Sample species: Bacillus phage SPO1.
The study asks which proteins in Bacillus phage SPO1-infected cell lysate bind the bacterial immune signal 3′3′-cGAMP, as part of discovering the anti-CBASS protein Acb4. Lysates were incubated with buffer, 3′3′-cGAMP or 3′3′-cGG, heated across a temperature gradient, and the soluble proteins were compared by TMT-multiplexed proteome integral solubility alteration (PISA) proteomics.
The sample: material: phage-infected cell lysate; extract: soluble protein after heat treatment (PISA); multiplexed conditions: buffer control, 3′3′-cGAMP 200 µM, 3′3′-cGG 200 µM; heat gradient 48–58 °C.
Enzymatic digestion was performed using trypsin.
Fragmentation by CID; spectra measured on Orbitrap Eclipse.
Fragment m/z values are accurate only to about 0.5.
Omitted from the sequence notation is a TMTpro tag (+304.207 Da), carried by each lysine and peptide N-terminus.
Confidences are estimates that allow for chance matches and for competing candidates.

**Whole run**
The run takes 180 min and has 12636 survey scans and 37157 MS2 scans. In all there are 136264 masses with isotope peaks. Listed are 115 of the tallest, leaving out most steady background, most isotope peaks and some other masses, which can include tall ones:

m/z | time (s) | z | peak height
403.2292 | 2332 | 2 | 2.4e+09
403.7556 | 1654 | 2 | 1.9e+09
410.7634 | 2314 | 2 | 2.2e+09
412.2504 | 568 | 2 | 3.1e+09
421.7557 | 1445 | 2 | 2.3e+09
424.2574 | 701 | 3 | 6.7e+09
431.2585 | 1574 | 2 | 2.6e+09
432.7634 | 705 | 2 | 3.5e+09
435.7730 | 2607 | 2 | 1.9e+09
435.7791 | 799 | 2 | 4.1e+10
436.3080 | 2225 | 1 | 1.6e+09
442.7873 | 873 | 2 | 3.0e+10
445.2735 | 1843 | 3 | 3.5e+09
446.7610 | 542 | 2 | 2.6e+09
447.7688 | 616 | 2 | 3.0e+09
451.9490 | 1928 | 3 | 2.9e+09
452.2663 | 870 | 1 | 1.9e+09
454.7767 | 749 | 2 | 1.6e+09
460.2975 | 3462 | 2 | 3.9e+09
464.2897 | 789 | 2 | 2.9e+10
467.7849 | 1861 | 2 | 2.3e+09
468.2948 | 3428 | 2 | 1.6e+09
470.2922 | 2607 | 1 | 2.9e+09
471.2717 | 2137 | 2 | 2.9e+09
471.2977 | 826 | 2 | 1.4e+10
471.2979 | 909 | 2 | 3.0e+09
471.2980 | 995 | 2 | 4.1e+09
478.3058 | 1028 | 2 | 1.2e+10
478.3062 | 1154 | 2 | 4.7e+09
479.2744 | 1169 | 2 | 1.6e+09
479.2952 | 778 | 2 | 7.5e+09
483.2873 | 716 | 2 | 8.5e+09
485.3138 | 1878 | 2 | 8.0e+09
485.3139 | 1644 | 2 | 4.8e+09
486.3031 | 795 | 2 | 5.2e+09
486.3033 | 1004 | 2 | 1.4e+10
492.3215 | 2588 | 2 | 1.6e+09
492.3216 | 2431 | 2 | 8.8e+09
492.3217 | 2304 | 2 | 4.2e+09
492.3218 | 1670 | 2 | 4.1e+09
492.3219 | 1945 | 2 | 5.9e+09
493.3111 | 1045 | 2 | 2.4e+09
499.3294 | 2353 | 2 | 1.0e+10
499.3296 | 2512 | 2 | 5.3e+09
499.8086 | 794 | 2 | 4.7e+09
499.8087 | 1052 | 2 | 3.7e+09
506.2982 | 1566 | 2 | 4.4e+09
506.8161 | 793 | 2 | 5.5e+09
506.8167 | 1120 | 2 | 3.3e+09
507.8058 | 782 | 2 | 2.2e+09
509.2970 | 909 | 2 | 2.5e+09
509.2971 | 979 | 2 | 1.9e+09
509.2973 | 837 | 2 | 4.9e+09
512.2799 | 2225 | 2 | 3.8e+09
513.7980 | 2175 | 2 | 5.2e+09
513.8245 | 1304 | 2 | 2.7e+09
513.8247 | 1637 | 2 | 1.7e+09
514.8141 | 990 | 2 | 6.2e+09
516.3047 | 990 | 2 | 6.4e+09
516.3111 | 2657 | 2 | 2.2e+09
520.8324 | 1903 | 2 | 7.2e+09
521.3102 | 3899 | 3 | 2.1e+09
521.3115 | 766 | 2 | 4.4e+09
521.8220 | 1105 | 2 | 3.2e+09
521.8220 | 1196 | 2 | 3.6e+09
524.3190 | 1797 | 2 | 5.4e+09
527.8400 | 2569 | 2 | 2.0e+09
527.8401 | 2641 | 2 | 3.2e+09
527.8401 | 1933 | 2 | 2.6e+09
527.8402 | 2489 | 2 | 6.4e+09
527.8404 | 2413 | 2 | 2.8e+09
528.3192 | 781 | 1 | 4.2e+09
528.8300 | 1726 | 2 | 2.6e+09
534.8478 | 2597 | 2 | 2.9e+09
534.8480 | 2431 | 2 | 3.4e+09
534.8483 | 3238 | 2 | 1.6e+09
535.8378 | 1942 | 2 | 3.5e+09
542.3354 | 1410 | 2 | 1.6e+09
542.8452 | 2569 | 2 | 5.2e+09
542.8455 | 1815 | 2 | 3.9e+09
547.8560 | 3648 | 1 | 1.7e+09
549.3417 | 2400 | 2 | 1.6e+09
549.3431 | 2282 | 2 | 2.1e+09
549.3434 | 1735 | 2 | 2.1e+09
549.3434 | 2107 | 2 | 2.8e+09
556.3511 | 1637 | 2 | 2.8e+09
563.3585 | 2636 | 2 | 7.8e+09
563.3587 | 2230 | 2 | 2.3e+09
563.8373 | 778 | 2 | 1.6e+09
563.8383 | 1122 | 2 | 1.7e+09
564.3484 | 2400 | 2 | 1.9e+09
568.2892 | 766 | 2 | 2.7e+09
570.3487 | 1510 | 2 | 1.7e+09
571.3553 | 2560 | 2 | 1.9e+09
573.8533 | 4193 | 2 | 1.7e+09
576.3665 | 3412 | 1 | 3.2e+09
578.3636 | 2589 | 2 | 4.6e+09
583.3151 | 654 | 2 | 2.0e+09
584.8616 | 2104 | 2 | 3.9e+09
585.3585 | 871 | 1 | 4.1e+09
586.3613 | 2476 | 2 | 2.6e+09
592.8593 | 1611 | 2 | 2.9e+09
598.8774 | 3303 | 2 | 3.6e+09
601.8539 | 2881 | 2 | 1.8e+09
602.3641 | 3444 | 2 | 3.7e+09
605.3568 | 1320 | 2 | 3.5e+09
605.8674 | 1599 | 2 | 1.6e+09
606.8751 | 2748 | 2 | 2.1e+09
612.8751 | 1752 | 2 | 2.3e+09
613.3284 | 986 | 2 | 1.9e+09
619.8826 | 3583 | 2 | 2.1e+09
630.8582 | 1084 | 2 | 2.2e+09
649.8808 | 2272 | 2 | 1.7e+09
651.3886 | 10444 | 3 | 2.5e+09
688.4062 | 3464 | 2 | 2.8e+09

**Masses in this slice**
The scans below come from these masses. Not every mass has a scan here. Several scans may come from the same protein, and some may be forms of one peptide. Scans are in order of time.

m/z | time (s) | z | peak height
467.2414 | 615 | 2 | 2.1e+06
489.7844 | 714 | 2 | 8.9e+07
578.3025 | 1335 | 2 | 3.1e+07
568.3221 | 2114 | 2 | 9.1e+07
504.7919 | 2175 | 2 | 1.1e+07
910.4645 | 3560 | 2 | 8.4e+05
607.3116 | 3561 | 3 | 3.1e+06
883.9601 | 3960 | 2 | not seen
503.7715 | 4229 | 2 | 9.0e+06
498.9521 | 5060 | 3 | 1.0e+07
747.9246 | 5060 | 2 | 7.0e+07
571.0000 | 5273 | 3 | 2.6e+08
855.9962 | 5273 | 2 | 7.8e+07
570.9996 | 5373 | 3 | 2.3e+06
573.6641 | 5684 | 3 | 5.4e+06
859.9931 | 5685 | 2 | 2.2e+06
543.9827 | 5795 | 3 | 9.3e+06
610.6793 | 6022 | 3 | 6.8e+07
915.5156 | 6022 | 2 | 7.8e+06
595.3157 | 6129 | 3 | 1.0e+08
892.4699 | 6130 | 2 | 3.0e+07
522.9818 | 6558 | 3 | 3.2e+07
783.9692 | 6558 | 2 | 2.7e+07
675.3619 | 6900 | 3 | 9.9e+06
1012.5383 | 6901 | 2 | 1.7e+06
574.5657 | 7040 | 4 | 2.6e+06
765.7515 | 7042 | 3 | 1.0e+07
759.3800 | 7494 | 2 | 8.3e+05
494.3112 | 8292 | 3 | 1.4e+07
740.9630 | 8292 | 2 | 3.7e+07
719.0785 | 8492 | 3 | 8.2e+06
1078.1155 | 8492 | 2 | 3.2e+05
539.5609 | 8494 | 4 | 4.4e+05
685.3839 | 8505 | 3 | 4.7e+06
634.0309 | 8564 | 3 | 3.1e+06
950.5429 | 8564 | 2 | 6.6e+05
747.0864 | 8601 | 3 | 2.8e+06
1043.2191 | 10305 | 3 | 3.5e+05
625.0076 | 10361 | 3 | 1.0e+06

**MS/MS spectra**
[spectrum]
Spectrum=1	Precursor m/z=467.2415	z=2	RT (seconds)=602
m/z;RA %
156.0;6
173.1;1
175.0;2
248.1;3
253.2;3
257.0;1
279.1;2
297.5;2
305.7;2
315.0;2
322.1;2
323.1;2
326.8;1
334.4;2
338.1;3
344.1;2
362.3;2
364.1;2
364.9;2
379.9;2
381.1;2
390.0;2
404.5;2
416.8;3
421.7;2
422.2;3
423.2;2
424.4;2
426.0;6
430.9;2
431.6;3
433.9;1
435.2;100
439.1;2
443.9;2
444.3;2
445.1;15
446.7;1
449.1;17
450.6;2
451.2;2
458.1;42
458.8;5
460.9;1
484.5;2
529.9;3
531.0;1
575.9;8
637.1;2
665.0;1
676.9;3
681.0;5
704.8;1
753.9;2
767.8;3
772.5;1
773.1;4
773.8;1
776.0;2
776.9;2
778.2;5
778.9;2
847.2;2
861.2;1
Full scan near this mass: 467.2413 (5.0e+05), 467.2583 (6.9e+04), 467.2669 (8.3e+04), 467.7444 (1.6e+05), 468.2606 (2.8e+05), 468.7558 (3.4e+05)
Peak identities: no ion series assigned
Call: unknown

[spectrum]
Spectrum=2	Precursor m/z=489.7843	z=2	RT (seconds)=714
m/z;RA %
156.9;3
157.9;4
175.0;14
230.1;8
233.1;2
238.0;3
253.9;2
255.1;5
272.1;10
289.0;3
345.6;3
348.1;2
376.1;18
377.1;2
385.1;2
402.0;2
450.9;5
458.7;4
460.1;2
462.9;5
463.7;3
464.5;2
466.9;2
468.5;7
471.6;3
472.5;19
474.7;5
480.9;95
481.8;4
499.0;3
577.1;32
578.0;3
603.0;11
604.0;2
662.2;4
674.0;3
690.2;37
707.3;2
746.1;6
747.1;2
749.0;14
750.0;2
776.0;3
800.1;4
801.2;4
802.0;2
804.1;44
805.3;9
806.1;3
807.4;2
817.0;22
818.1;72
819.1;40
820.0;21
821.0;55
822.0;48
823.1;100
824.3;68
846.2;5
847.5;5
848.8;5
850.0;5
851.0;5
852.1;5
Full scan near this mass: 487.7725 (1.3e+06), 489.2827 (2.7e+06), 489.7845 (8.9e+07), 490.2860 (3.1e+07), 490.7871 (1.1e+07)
Peak identities: no ion series assigned
Call: none found

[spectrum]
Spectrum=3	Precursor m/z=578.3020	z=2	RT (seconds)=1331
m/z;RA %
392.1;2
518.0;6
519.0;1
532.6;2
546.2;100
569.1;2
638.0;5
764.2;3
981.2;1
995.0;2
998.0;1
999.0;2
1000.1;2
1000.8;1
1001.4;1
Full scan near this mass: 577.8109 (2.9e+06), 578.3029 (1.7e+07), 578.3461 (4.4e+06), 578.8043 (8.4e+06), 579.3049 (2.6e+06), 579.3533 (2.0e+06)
Peak identities: 518.0 y4, 638.0 b3 +M(+15.99)AD, 981.2 b6 +TLE, 569.1 precursor-H2O++, 519.0 y4 iso1
Call: M(+15.99)ADTLER - 90%

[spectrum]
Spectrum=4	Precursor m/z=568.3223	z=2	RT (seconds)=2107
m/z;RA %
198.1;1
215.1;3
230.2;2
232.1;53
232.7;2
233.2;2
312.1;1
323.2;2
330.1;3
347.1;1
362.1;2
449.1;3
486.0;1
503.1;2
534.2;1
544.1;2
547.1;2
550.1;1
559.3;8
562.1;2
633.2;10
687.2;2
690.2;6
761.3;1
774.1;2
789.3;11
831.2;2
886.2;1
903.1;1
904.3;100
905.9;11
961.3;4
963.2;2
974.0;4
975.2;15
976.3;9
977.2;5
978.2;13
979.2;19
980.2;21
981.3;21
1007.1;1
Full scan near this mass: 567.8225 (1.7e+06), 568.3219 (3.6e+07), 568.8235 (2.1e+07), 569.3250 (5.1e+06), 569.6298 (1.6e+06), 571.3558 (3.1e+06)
Peak identities: 232.1 y2 +GR, 774.1 y8, 362.1 b1 +G, 449.1 b2 +S, 633.2 b4 +LA, 690.2 b5 +G, 789.3 b6 +V, 904.3 b7 +D, 961.3 b8 +G, 330.1 y3-NH3, 559.3 precursor-H2O++
Call: GSLAGVDGR - 99%

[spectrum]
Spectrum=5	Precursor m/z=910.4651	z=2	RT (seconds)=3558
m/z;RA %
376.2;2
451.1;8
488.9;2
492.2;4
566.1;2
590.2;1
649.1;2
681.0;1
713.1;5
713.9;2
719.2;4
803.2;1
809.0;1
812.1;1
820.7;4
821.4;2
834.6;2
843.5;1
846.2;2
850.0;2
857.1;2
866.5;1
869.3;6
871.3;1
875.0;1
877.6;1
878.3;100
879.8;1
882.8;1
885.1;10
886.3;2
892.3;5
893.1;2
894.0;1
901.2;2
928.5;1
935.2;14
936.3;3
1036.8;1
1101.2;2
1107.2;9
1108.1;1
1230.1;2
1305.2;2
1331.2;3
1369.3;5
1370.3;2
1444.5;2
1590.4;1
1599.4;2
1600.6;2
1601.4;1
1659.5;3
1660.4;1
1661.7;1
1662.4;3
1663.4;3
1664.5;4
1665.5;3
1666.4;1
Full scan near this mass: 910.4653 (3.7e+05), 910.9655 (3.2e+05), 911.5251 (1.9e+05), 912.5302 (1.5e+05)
Peak identities: 451.1 y1 +K, 713.1 y3 +M(+15.99)D, 885.1 y5 +GD, 1331.2 y9, 376.2 b1 +A, 719.2 b4 +LTE, 935.2 b6 +TD, 1107.2 b8 +GD, 1369.3 b10 +M(+15.99)D, 886.3 y5 iso1, 936.3 b6 iso1, 1108.1 b8 iso1, 1370.3 b10 iso1
Call: ALTETDGDM(+15.99)DK - 99%

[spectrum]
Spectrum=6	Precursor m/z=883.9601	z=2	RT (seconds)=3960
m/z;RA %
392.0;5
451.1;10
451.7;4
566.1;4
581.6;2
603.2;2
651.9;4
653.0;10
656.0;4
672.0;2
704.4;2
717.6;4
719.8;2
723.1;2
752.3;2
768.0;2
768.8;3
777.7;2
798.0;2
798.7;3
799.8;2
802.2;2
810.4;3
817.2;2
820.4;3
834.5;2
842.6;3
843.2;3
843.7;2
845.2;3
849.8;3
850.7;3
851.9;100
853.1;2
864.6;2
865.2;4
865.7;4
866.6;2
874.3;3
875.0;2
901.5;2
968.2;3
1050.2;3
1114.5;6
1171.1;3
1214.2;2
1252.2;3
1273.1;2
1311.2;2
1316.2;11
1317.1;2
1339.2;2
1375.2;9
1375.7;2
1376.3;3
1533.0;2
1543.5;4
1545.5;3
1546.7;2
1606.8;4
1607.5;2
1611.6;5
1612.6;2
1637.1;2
Peak identities: 451.1 y1 +K, 566.1 y2 +D, 653.0 y3 +S, 968.2 y6 +VTD, 1375.2 y9 +PYM(+15.99), 392.0 b1 +S, 1316.2 b9, 1317.1 b9 iso1
Call: SPYM(+15.99)VTDSDK - 98%

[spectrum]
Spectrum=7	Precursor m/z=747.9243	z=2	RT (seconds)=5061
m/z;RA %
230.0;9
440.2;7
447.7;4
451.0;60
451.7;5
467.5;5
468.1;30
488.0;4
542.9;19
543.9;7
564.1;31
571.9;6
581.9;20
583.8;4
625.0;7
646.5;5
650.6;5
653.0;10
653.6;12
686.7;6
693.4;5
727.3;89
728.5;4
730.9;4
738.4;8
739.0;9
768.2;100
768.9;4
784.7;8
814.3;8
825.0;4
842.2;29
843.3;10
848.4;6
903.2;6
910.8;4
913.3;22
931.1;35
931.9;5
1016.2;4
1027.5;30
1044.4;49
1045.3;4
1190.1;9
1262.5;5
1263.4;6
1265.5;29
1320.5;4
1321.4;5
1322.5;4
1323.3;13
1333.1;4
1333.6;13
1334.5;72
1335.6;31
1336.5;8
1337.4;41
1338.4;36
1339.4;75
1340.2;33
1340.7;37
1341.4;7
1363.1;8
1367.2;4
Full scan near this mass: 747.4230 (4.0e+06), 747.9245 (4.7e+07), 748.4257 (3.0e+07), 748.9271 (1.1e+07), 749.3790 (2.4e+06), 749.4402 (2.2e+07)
Peak identities: 451.0 y1 +K, 564.1 y2 +I, 727.3 y3 +Y, 842.2 y4 +D, 913.3 y5 +A, 1027.5 y6 +N, 468.1 b1 +Y, 581.9 b2 +N, 653.0 b3 +A, 768.2 b4 +D, 931.1 b5 +Y, 1044.4 b6 +I, 440.2 a1, 903.2 a5, 739.0 precursor-H2O++, 728.5 y3 iso1, 843.3 y4 iso1, 1045.3 b6 iso1
Call: YNADYIK - 99%

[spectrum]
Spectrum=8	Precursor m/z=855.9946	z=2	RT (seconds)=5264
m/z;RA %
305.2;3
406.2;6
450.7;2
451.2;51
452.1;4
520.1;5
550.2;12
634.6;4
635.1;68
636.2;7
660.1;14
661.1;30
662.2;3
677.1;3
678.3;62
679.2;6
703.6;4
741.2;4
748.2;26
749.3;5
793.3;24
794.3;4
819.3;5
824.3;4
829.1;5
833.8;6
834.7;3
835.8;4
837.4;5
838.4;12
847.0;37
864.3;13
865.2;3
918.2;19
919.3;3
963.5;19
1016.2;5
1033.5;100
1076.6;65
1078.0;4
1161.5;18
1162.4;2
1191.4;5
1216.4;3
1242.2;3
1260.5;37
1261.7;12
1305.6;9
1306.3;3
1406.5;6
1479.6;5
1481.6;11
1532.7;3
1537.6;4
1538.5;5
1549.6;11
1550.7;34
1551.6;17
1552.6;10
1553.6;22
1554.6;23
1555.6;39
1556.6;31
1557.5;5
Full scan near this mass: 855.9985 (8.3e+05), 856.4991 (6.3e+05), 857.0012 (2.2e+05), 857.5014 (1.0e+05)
Peak identities: 451.2 y1 +K, 550.2 y2 +V, 678.3 y3 +Q, 793.3 y4 +D, 864.3 y5 +A, 963.5 y6 +V, 1076.6 y7 +L, 1191.4 y8 +D, 1305.6 y9 +N, 406.2 b1 +T, 520.1 b2 +N, 635.1 b3 +D, 748.2 b4 +L, 918.2 b6 +VA, 1033.5 b7 +D, 1161.5 b8 +Q, 1260.5 b9 +V, 660.1 y3-H2O, 661.1 y3-NH3, 1016.2 b7-NH3, 819.3 a5, 847.0 precursor-H2O++, 452.1 y1 iso1, 636.2 b3 iso1, 662.2 y3-NH3 iso1, 679.2 y3 iso1, 749.3 b4 iso1, 794.3 y4 iso1, 865.2 y5 iso1, 919.3 b6 iso1, 1162.4 b8 iso1
Call: TNDLVADQVK - 99%

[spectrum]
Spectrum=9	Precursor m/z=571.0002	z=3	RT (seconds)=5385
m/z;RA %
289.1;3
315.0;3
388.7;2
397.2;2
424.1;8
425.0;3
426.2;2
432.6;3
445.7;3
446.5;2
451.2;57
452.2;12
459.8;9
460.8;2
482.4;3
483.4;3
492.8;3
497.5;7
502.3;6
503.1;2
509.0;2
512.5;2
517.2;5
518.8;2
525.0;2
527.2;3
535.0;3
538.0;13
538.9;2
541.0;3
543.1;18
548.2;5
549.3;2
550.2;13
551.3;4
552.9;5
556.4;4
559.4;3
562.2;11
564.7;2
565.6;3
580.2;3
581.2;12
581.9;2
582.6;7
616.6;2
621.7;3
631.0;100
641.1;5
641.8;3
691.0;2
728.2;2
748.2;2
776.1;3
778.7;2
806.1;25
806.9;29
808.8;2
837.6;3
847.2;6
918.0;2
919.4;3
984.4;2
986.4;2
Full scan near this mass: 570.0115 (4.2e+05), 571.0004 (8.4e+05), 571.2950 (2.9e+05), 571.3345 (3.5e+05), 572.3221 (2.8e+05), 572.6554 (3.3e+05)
Same neutral mass as scan 8, at another charge, but 2 min later. The peaks in common include scan 8's b4, y1 and y2.
Peak identities: 451.2 y1 +K, 550.2 y2 +V, 432.6 y5++ +ADQ, 748.2 b4, 459.8 b6++ +VA, 581.2 b8++ +DQ, 631.0 b9++ +V, 452.2 y1 iso1, 551.3 y2 iso1
Call: TNDLVADQVK - 99%

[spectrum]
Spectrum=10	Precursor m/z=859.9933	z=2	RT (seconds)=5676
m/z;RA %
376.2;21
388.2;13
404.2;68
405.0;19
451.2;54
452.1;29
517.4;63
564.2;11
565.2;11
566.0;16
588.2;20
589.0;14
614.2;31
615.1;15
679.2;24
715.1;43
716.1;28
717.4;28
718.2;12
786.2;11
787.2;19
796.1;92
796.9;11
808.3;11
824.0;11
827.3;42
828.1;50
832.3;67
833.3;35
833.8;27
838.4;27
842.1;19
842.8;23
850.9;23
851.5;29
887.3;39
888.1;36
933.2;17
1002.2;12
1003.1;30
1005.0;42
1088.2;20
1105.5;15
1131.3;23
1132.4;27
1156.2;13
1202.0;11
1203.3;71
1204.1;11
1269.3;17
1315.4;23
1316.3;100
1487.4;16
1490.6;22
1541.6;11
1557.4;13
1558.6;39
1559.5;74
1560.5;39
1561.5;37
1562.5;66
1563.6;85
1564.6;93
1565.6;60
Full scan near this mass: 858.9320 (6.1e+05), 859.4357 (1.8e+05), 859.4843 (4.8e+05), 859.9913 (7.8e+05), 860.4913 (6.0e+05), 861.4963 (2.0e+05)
Peak identities: 451.2 y1 +K, 614.2 y2 +Y, 715.1 y3 +T, 786.2 y4 +A, 887.3 y5 +T, 1131.3 y7 +ED, 1315.4 y9 +IA, 404.2 b1 +V, 517.4 b2 +I, 588.2 b3 +A, 717.4 b4 +E, 832.3 b5 +D, 1105.5 b8 +TAT, 376.2 a1, 850.9 precursor-H2O++, 615.1 y2 iso1, 833.3 b5 iso1
Call: VIAEDTATYK - 99%

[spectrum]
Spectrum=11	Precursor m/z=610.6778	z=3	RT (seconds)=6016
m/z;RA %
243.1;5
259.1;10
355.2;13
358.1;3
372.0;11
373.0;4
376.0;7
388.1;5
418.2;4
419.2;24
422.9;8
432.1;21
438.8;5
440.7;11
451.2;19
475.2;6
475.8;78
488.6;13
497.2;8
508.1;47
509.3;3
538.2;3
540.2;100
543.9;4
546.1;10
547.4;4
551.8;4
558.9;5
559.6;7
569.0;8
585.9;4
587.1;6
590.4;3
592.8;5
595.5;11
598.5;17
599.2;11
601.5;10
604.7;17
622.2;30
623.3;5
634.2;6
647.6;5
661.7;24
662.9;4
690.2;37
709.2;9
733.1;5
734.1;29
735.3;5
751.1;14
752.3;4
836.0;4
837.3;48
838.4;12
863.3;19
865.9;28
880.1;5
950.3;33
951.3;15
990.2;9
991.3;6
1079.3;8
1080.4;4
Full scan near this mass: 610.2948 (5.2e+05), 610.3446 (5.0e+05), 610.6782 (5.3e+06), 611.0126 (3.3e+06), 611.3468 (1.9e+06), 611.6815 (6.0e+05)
Peak identities: 451.2 y1 +K, 508.1 y2 +G, 622.2 y3 +N, 751.1 y4 +E, 376.0 y4++, 440.7 y5++ +E, 497.2 y6++ +I, 418.2 b1 +I, 475.2 b2 +G, 546.1 b3 +A, 709.2 b4 +Y, 355.2 b4++, 837.3 b5 +Q, 419.2 b5++, 950.3 b6 +I, 475.8 b6++, 1079.3 b7 +E, 540.2 b7++, 661.7 b9++ +EN, 690.2 b10++ +G, 734.1 y4-NH3, 863.3 y5-NH3, 595.5 b8-H2O++, 432.1 y5-NH3++ or y5-H2O++, 488.6 y6-NH3++ or y6-H2O++, 509.3 y2 iso1, 623.3 y3 iso1, 735.3 y4-NH3 iso1, 752.3 y4 iso1, 838.4 b5 iso1, 951.3 b6 iso1, 1080.4 b7 iso1
Call: IGAYQIEENGK - 99%

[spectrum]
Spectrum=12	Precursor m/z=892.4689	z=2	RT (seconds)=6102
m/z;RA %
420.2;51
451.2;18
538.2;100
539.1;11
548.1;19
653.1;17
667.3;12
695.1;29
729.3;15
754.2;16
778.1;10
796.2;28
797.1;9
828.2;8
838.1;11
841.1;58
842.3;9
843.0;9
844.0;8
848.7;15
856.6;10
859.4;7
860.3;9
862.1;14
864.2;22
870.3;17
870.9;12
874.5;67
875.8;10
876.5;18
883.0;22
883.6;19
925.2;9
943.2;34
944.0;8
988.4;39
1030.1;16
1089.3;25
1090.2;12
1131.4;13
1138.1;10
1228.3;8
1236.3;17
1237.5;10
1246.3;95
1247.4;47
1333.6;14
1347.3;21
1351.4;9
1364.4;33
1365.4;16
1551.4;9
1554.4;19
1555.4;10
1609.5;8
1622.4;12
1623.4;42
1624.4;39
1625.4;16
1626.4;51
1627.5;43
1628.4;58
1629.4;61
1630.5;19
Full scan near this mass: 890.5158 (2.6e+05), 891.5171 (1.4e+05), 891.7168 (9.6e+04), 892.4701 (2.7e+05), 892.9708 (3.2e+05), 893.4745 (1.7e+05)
Peak identities: 451.2 y1 +K, 538.2 y2 +S, 653.1 y3 +D, 754.2 y4 +T, 841.1 y5 +S, 988.4 y6 +F, 1089.3 y7 +T, 1236.3 y8 +F, 1364.4 y9 +Q, 420.2 b1 +D, 548.1 b2 +Q, 695.1 b3 +F, 796.2 b4 +T, 943.2 b5 +F, 1030.1 b6 +S, 1131.4 b7 +T, 1246.3 b8 +D, 778.1 b4-H2O, 925.2 b5-H2O, 1228.3 b8-H2O, 667.3 a3, 539.1 y2 iso1, 797.1 b4 iso1, 842.3 y5 iso1, 1090.2 y7 iso1, 1247.4 b8 iso1, 1365.4 y9 iso1
Call: DQFTFSTDSK - 99%

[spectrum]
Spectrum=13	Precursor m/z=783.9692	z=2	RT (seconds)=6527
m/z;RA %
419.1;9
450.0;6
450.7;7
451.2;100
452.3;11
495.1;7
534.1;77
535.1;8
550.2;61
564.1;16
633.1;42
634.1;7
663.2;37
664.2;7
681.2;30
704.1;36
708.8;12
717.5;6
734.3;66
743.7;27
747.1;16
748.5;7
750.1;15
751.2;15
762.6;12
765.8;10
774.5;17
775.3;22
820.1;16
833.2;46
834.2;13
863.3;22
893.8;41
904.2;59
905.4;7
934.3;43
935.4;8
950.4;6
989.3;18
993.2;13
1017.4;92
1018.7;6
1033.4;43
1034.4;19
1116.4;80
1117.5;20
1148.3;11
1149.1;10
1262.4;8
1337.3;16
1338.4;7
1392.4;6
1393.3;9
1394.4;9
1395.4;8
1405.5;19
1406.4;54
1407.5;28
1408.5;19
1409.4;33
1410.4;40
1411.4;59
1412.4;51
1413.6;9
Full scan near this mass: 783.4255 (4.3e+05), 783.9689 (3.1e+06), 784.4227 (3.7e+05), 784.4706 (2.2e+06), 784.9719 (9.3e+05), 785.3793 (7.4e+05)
Peak identities: 451.2 y1 +K, 550.2 y2 +V, 663.2 y3 +L, 734.3 y4 +A, 863.3 y5 +E, 934.3 y6 +A, 1033.4 y7 +V, 1148.3 y8 +D, 419.1 b1 +N, 534.1 b2 +D, 633.1 b3 +V, 704.1 b4 +A, 833.2 b5 +E, 904.2 b6 +A, 1017.4 b7 +L, 1116.4 b8 +V, 452.3 y1 iso1, 535.1 b2 iso1, 634.1 b3 iso1, 664.2 y3 iso1, 834.2 b5 iso1, 905.4 b6 iso1, 935.4 y6 iso1, 1034.4 y7 iso1, 1117.5 b8 iso1
Call: NDVAEALVK - 99%

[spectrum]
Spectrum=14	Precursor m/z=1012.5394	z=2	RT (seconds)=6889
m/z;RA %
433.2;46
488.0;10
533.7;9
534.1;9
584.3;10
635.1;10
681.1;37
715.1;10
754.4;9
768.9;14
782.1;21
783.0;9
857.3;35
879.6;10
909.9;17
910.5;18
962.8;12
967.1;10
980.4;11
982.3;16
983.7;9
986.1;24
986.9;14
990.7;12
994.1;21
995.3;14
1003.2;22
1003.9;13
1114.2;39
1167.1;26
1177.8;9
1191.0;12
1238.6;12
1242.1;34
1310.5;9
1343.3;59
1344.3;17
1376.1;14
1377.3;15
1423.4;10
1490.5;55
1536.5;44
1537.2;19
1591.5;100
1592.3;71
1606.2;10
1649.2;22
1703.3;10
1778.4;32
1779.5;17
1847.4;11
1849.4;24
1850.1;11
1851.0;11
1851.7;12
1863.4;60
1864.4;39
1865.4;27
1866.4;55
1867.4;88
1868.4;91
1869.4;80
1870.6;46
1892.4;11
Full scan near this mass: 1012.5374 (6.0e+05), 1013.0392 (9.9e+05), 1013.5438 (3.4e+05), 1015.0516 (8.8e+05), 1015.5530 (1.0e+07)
Peak identities: 488.0 y4, 715.1 y6 +NI, 857.3 y8 +AA, 986.1 y9 +E, 1114.2 y10 +Q, 1343.3 y12 +TQ, 1490.5 y13 +F, 1591.5 y14 +T, 433.2 b1 +Q, 534.1 b2 +T, 681.1 b3 +F, 782.1 b4 +T, 1167.1 b7 +QQE, 1423.4 b10 +AAN, 1536.5 b11 +I, 1778.4 b13 +IE, 1003.2 precursor-H2O++, 783.0 b4 iso1, 986.9 y9 iso1, 1344.3 y12 iso1, 1592.3 y14 iso1, 1779.5 b13 iso1
Call: QTFTQQEAANIIEAR - 99%

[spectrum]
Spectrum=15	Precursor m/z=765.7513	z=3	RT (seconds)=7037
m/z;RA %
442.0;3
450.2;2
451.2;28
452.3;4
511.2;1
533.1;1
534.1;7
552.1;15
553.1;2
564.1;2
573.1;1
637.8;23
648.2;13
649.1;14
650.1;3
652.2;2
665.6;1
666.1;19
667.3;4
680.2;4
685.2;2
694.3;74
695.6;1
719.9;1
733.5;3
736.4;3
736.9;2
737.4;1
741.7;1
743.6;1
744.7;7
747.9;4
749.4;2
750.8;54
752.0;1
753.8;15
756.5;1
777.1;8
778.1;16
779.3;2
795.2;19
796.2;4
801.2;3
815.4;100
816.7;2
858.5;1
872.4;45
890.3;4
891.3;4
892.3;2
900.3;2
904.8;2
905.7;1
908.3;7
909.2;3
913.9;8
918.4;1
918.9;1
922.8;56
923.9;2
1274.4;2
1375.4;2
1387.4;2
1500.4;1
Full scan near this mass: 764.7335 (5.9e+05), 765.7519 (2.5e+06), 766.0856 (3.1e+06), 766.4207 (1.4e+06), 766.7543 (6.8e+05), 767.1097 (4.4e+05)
Peak identities: 451.2 y1 +K, 552.1 y2 +T, 666.1 y3 +N, 795.2 y4 +E, 908.3 y5 +L, 442.0 b1 +H, 1274.4 b8, 637.8 b8++, 694.3 b9++ +L, 750.8 b10++ +L, 815.4 b11++ +E, 872.4 b12++ +N, 922.8 b13++ +T, 534.1 y2-H2O, 648.2 y3-H2O, 649.1 y3-NH3, 777.1 y4-H2O, 778.1 y4-NH3, 890.3 y5-H2O, 891.3 y5-NH3, 913.9 b13-H2O++, 452.3 y1 iso1, 553.1 y2 iso1, 650.1 y3-NH3 iso1, 667.3 y3 iso1, 779.3 y4-NH3 iso1, 796.2 y4 iso1, 892.3 y5-NH3 iso1, 909.2 y5 iso1
Call: HPINYSEELLENTK - 99%

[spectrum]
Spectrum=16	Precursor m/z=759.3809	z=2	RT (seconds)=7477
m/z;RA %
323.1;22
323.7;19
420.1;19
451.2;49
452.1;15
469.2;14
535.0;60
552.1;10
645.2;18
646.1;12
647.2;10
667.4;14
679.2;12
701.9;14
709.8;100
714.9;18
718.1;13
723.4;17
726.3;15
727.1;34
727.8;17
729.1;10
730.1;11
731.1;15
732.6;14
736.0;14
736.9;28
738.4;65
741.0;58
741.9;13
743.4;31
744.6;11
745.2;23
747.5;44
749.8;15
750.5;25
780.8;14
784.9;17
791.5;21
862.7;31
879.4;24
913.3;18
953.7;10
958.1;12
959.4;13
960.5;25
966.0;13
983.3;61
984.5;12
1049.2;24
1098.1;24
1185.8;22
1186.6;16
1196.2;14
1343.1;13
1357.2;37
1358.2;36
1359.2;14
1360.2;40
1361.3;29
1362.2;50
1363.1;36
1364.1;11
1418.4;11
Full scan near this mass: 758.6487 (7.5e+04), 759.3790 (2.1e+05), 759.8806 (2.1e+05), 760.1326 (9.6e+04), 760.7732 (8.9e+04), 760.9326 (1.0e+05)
Peak identities: 469.2 y3 +FFR, 983.3 y8, 1098.1 y9 +D, 420.1 b1 +D, 535.0 b2 +D, 1049.2 b7, 1196.2 b8 +F, 645.2 b3-H2O, 750.5 precursor-H2O++
Call: DDQSLGEFFR - 98%

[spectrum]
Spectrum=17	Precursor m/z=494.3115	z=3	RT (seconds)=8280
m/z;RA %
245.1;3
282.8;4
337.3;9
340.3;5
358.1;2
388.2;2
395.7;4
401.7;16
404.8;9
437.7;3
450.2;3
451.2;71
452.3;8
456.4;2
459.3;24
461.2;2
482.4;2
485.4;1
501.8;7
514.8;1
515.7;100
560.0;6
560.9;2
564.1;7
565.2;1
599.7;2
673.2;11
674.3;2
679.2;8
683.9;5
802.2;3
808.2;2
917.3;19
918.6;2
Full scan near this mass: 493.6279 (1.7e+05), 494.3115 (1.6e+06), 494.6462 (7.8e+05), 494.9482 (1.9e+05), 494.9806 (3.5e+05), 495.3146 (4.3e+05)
Peak identities: 451.2 y1 +K, 564.1 y2 +I, 679.2 y3 +D, 340.3 y3++, 808.2 y4 +E, 404.8 y4++, 560.0 b3 +AAL, 673.2 b4 +I, 337.3 b4++, 802.2 b5 +E, 401.7 b5++, 917.3 b6 +D, 459.3 b6++, 515.7 b7++ +I, 450.2 b6-H2O++, 452.3 y1 iso1, 560.9 b3 iso1, 565.2 y2 iso1, 674.3 b4 iso1
Call: AALIEDIK - 98%

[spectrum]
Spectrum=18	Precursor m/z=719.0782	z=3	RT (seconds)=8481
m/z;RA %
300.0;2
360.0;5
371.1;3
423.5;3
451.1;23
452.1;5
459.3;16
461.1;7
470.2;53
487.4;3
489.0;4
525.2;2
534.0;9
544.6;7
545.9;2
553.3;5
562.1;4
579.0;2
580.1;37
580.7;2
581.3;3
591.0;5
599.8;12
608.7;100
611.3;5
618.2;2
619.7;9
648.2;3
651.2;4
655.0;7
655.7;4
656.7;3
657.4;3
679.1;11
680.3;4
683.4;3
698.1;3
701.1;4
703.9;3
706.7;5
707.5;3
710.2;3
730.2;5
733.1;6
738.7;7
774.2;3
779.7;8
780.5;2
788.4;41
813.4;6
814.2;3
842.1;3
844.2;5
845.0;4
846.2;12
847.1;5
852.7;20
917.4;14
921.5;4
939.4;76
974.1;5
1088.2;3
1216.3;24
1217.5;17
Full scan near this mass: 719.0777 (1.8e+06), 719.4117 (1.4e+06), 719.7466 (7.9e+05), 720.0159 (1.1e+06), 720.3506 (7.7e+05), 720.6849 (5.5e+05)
Peak identities: 451.1 y1 +K, 580.1 y2 +E, 679.1 y3 +V, 842.1 y4 +Y, 939.4 y5 +P, 470.2 y5++, 534.0 y6++ +Q, 591.0 y7++ +N, 619.7 y8++ +G, 733.1 b4, 846.2 b5 +L, 917.4 b6 +A, 459.3 b6++, 974.1 b7 +G, 1088.2 b8 +N, 544.6 b8++, 1216.3 b9 +Q, 608.7 b9++, 738.7 b11++ +PY, 788.4 b12++ +V, 562.1 y2-H2O, 599.8 b9-H2O++, 779.7 b12-H2O++ or b12-NH3++, 452.1 y1 iso1, 847.1 b5 iso1, 1217.5 b9 iso1
Call: ELSVLAGNQPYVEK - 99%

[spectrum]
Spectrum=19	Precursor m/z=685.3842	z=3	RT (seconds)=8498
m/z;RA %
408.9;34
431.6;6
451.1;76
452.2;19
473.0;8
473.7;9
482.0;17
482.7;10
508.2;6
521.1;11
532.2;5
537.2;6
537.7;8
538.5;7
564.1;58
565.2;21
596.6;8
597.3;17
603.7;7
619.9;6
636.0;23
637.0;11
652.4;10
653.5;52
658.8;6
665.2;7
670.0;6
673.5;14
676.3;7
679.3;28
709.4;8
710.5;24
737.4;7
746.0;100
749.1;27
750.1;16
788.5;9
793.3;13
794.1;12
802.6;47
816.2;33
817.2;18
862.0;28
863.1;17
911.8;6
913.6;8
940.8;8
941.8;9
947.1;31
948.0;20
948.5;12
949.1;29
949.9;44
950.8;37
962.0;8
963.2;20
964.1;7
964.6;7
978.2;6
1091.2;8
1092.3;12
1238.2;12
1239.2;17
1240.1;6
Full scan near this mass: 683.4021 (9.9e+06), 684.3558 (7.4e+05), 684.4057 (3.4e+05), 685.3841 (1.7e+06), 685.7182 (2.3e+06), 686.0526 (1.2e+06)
Peak identities: 451.1 y1 +K, 564.1 y2 +I, 816.2 y4 +HD, 596.6 y7++ +TQF, 653.5 y8++ +I, 521.1 b2 +TD, 636.0 b3 +D, 749.1 b4 +L, 862.0 b5 +I, 1238.2 b8 +TQF, 746.0 b10++ +HD, 802.6 b11++ +I, 793.3 b11-H2O++, 482.0 b6++ or y5++, 963.2 y5 or b6, 1091.2 y6 or b7, 452.2 y1 iso1, 565.2 y2 iso1, 637.0 b3 iso1, 750.1 b4 iso1, 817.2 y4 iso1, 863.1 b5 iso1
Call: TDDLITQFHDIK - 99%

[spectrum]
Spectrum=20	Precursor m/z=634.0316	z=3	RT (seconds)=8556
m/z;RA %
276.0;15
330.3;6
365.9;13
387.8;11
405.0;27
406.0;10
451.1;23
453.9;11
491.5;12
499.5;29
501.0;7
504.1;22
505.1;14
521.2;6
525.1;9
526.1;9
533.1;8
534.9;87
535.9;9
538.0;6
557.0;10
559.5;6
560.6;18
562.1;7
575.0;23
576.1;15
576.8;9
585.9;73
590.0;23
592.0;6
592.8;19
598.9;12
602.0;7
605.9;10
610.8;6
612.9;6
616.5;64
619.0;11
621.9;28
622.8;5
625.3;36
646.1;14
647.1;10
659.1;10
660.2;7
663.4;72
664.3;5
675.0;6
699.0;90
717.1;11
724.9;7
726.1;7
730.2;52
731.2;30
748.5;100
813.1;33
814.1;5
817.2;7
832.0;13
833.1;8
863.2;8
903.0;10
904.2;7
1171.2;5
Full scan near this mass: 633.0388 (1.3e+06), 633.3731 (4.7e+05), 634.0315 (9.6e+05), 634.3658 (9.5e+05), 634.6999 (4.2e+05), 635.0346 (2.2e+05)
Peak identities: 276.0 y2 +TR, 405.0 y3 +E, 504.1 y4 +V, 575.0 y5 +A, 646.1 y6 +A, 717.1 y7 +A, 832.0 y8 +D, 585.9 y12++, 659.1 b4, 730.2 b5 +A, 534.9 b9++, 663.4 b12++ +DAA, 699.0 b13++ +A, 748.5 b14++ +V, 813.1 b15++ +E, 863.2 b16++ +T, 557.0 y5-H2O, 499.5 b8++ or y10-H2O++, 406.0 y3 iso1, 731.2 b5 iso1, 833.1 y8 iso1
Call: ALAVAPGLADAAAVETR - 99%

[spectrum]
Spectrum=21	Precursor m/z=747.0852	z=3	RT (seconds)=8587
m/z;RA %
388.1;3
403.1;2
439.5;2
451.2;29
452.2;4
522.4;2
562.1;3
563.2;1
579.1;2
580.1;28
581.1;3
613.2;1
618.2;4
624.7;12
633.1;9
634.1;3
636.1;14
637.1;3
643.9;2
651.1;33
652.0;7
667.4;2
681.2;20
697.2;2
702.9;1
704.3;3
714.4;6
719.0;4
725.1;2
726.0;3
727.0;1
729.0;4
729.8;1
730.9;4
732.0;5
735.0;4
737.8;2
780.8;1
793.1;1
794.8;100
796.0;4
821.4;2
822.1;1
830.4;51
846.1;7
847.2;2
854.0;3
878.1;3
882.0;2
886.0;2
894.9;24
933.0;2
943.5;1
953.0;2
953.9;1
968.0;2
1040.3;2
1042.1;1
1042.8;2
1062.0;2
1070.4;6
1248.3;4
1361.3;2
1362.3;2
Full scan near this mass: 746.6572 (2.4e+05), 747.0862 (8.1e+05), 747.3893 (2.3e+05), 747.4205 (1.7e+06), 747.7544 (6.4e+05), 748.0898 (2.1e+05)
Peak identities: 451.2 y1 +K, 580.1 y2 +E, 651.1 y3 +A, 878.1 y5 +QV, 697.2 y10++, 636.1 b3 +M(+15.99)AL, 846.1 b5 +PI, 1248.3 b9, 624.7 b9++, 1361.3 b10 +L, 681.2 b10++, 794.8 b12++ +QV, 830.4 b13++ +A, 562.1 y2-H2O, 633.1 y3-H2O, 618.2 b3-H2O, 821.4 b13-H2O++, 894.9 b14++ or y14++, 452.2 y1 iso1, 563.2 y2-H2O iso1, 581.1 y2 iso1, 637.1 b3 iso1, 652.0 y3 iso1, 847.2 b5 iso1, 1362.3 b10 iso1
Call: M(+15.99)ALPISEGELQVAEK - 99%

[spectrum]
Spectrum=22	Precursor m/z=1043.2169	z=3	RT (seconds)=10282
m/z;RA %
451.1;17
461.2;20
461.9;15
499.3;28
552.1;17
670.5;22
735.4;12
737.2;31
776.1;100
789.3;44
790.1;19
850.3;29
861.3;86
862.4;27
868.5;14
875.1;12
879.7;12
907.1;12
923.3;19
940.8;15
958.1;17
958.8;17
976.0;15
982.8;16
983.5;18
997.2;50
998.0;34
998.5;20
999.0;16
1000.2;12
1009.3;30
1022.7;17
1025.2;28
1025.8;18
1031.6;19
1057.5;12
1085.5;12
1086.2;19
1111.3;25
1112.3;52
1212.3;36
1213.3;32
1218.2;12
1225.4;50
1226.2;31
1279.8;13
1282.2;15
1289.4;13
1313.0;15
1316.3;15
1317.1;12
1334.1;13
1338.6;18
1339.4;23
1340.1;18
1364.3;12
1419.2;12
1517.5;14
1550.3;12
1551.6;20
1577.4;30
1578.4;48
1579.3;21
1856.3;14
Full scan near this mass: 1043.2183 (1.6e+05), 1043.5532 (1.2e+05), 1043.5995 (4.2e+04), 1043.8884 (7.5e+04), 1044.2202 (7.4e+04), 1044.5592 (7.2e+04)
Peak identities: 451.1 y1 +K, 552.1 y2 +T, 737.2 y4 +GQ, 997.2 y6 +PY, 499.3 y6++, 1111.3 y7 +N, 1212.3 y8 +T, 670.5 y10++ +GA, 776.1 y12++ +PL, 907.1 y14++ +DF, 1334.1 y22++, 461.2 b2 +GV, 875.1 b6, 1085.5 b8 +PI, 1577.4 b12, 789.3 b12++, 923.3 b15++ +PLG, 958.8 b16++ +A, 1009.3 b17++ +T, 1339.4 b23++, 998.0 y6 iso1, 1213.3 y8 iso1
Call: GVPETSPITEDFPLGATNPYGQTK - 99%

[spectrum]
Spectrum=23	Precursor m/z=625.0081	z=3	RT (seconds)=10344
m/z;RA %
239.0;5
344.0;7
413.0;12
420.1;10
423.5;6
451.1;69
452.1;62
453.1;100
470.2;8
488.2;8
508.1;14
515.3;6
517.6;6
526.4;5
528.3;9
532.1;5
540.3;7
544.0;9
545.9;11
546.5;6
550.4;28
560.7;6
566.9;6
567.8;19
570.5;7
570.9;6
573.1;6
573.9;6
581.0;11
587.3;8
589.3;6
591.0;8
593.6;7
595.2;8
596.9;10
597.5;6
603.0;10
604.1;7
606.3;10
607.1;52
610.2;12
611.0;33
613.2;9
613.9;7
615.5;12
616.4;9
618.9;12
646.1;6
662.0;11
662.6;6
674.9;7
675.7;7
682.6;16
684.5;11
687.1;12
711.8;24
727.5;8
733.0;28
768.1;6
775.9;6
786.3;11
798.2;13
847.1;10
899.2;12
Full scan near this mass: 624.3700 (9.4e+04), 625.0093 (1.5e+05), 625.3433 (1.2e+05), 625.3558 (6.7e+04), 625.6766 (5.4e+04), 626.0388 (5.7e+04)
Peak identities: 687.1 y5, 344.0 y5++, 786.3 y6 +V, 899.2 y7 +L, 570.9 y9++ +LQ, 453.1 y11+++ +TD, 420.1 b1 +D, 733.0 b4 +PTD, 544.0 b7++ +LQL, 593.6 b8++ +V, 662.0 b9++ +H, 532.1 y4-H2O
Call: DPTDLQLVHDIFR - 95%

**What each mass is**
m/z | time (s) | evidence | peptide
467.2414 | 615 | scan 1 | not assigned
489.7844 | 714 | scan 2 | not assigned
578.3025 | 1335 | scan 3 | M(+15.99)ADTLER
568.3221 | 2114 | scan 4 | GSLAGVDGR
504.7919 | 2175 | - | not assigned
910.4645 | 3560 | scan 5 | ALTETDGDM(+15.99)DK
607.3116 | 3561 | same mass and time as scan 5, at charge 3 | ALTETDGDM(+15.99)DK
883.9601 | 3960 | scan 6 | SPYM(+15.99)VTDSDK
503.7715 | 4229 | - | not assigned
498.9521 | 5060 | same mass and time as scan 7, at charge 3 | YNADYIK
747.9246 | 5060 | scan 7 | YNADYIK
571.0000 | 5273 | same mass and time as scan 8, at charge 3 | TNDLVADQVK
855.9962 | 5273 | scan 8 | TNDLVADQVK
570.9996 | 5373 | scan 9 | TNDLVADQVK
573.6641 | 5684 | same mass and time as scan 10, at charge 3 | VIAEDTATYK
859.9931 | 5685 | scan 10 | VIAEDTATYK
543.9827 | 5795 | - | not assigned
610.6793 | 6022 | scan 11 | IGAYQIEENGK
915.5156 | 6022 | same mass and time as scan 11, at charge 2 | IGAYQIEENGK
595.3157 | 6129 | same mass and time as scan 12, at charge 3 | DQFTFSTDSK
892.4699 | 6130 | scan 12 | DQFTFSTDSK
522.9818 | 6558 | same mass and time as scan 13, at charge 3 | NDVAEALVK
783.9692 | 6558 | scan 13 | NDVAEALVK
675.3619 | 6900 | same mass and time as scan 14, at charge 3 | QTFTQQEAANIIEAR
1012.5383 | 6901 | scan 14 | QTFTQQEAANIIEAR
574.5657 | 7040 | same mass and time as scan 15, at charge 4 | HPINYSEELLENTK
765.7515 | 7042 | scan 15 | HPINYSEELLENTK
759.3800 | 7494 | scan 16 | DDQSLGEFFR
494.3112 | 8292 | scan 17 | AALIEDIK
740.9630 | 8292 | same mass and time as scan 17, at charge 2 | AALIEDIK
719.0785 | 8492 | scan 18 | ELSVLAGNQPYVEK
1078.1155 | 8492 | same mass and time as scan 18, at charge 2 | ELSVLAGNQPYVEK
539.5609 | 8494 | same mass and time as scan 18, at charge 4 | ELSVLAGNQPYVEK
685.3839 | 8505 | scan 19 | TDDLITQFHDIK
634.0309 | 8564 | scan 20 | ALAVAPGLADAAAVETR
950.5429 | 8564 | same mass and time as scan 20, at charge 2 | ALAVAPGLADAAAVETR
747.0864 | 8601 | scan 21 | M(+15.99)ALPISEGELQVAEK
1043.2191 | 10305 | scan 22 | GVPETSPITEDFPLGATNPYGQTK
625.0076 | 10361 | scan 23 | DPTDLQLVHDIFR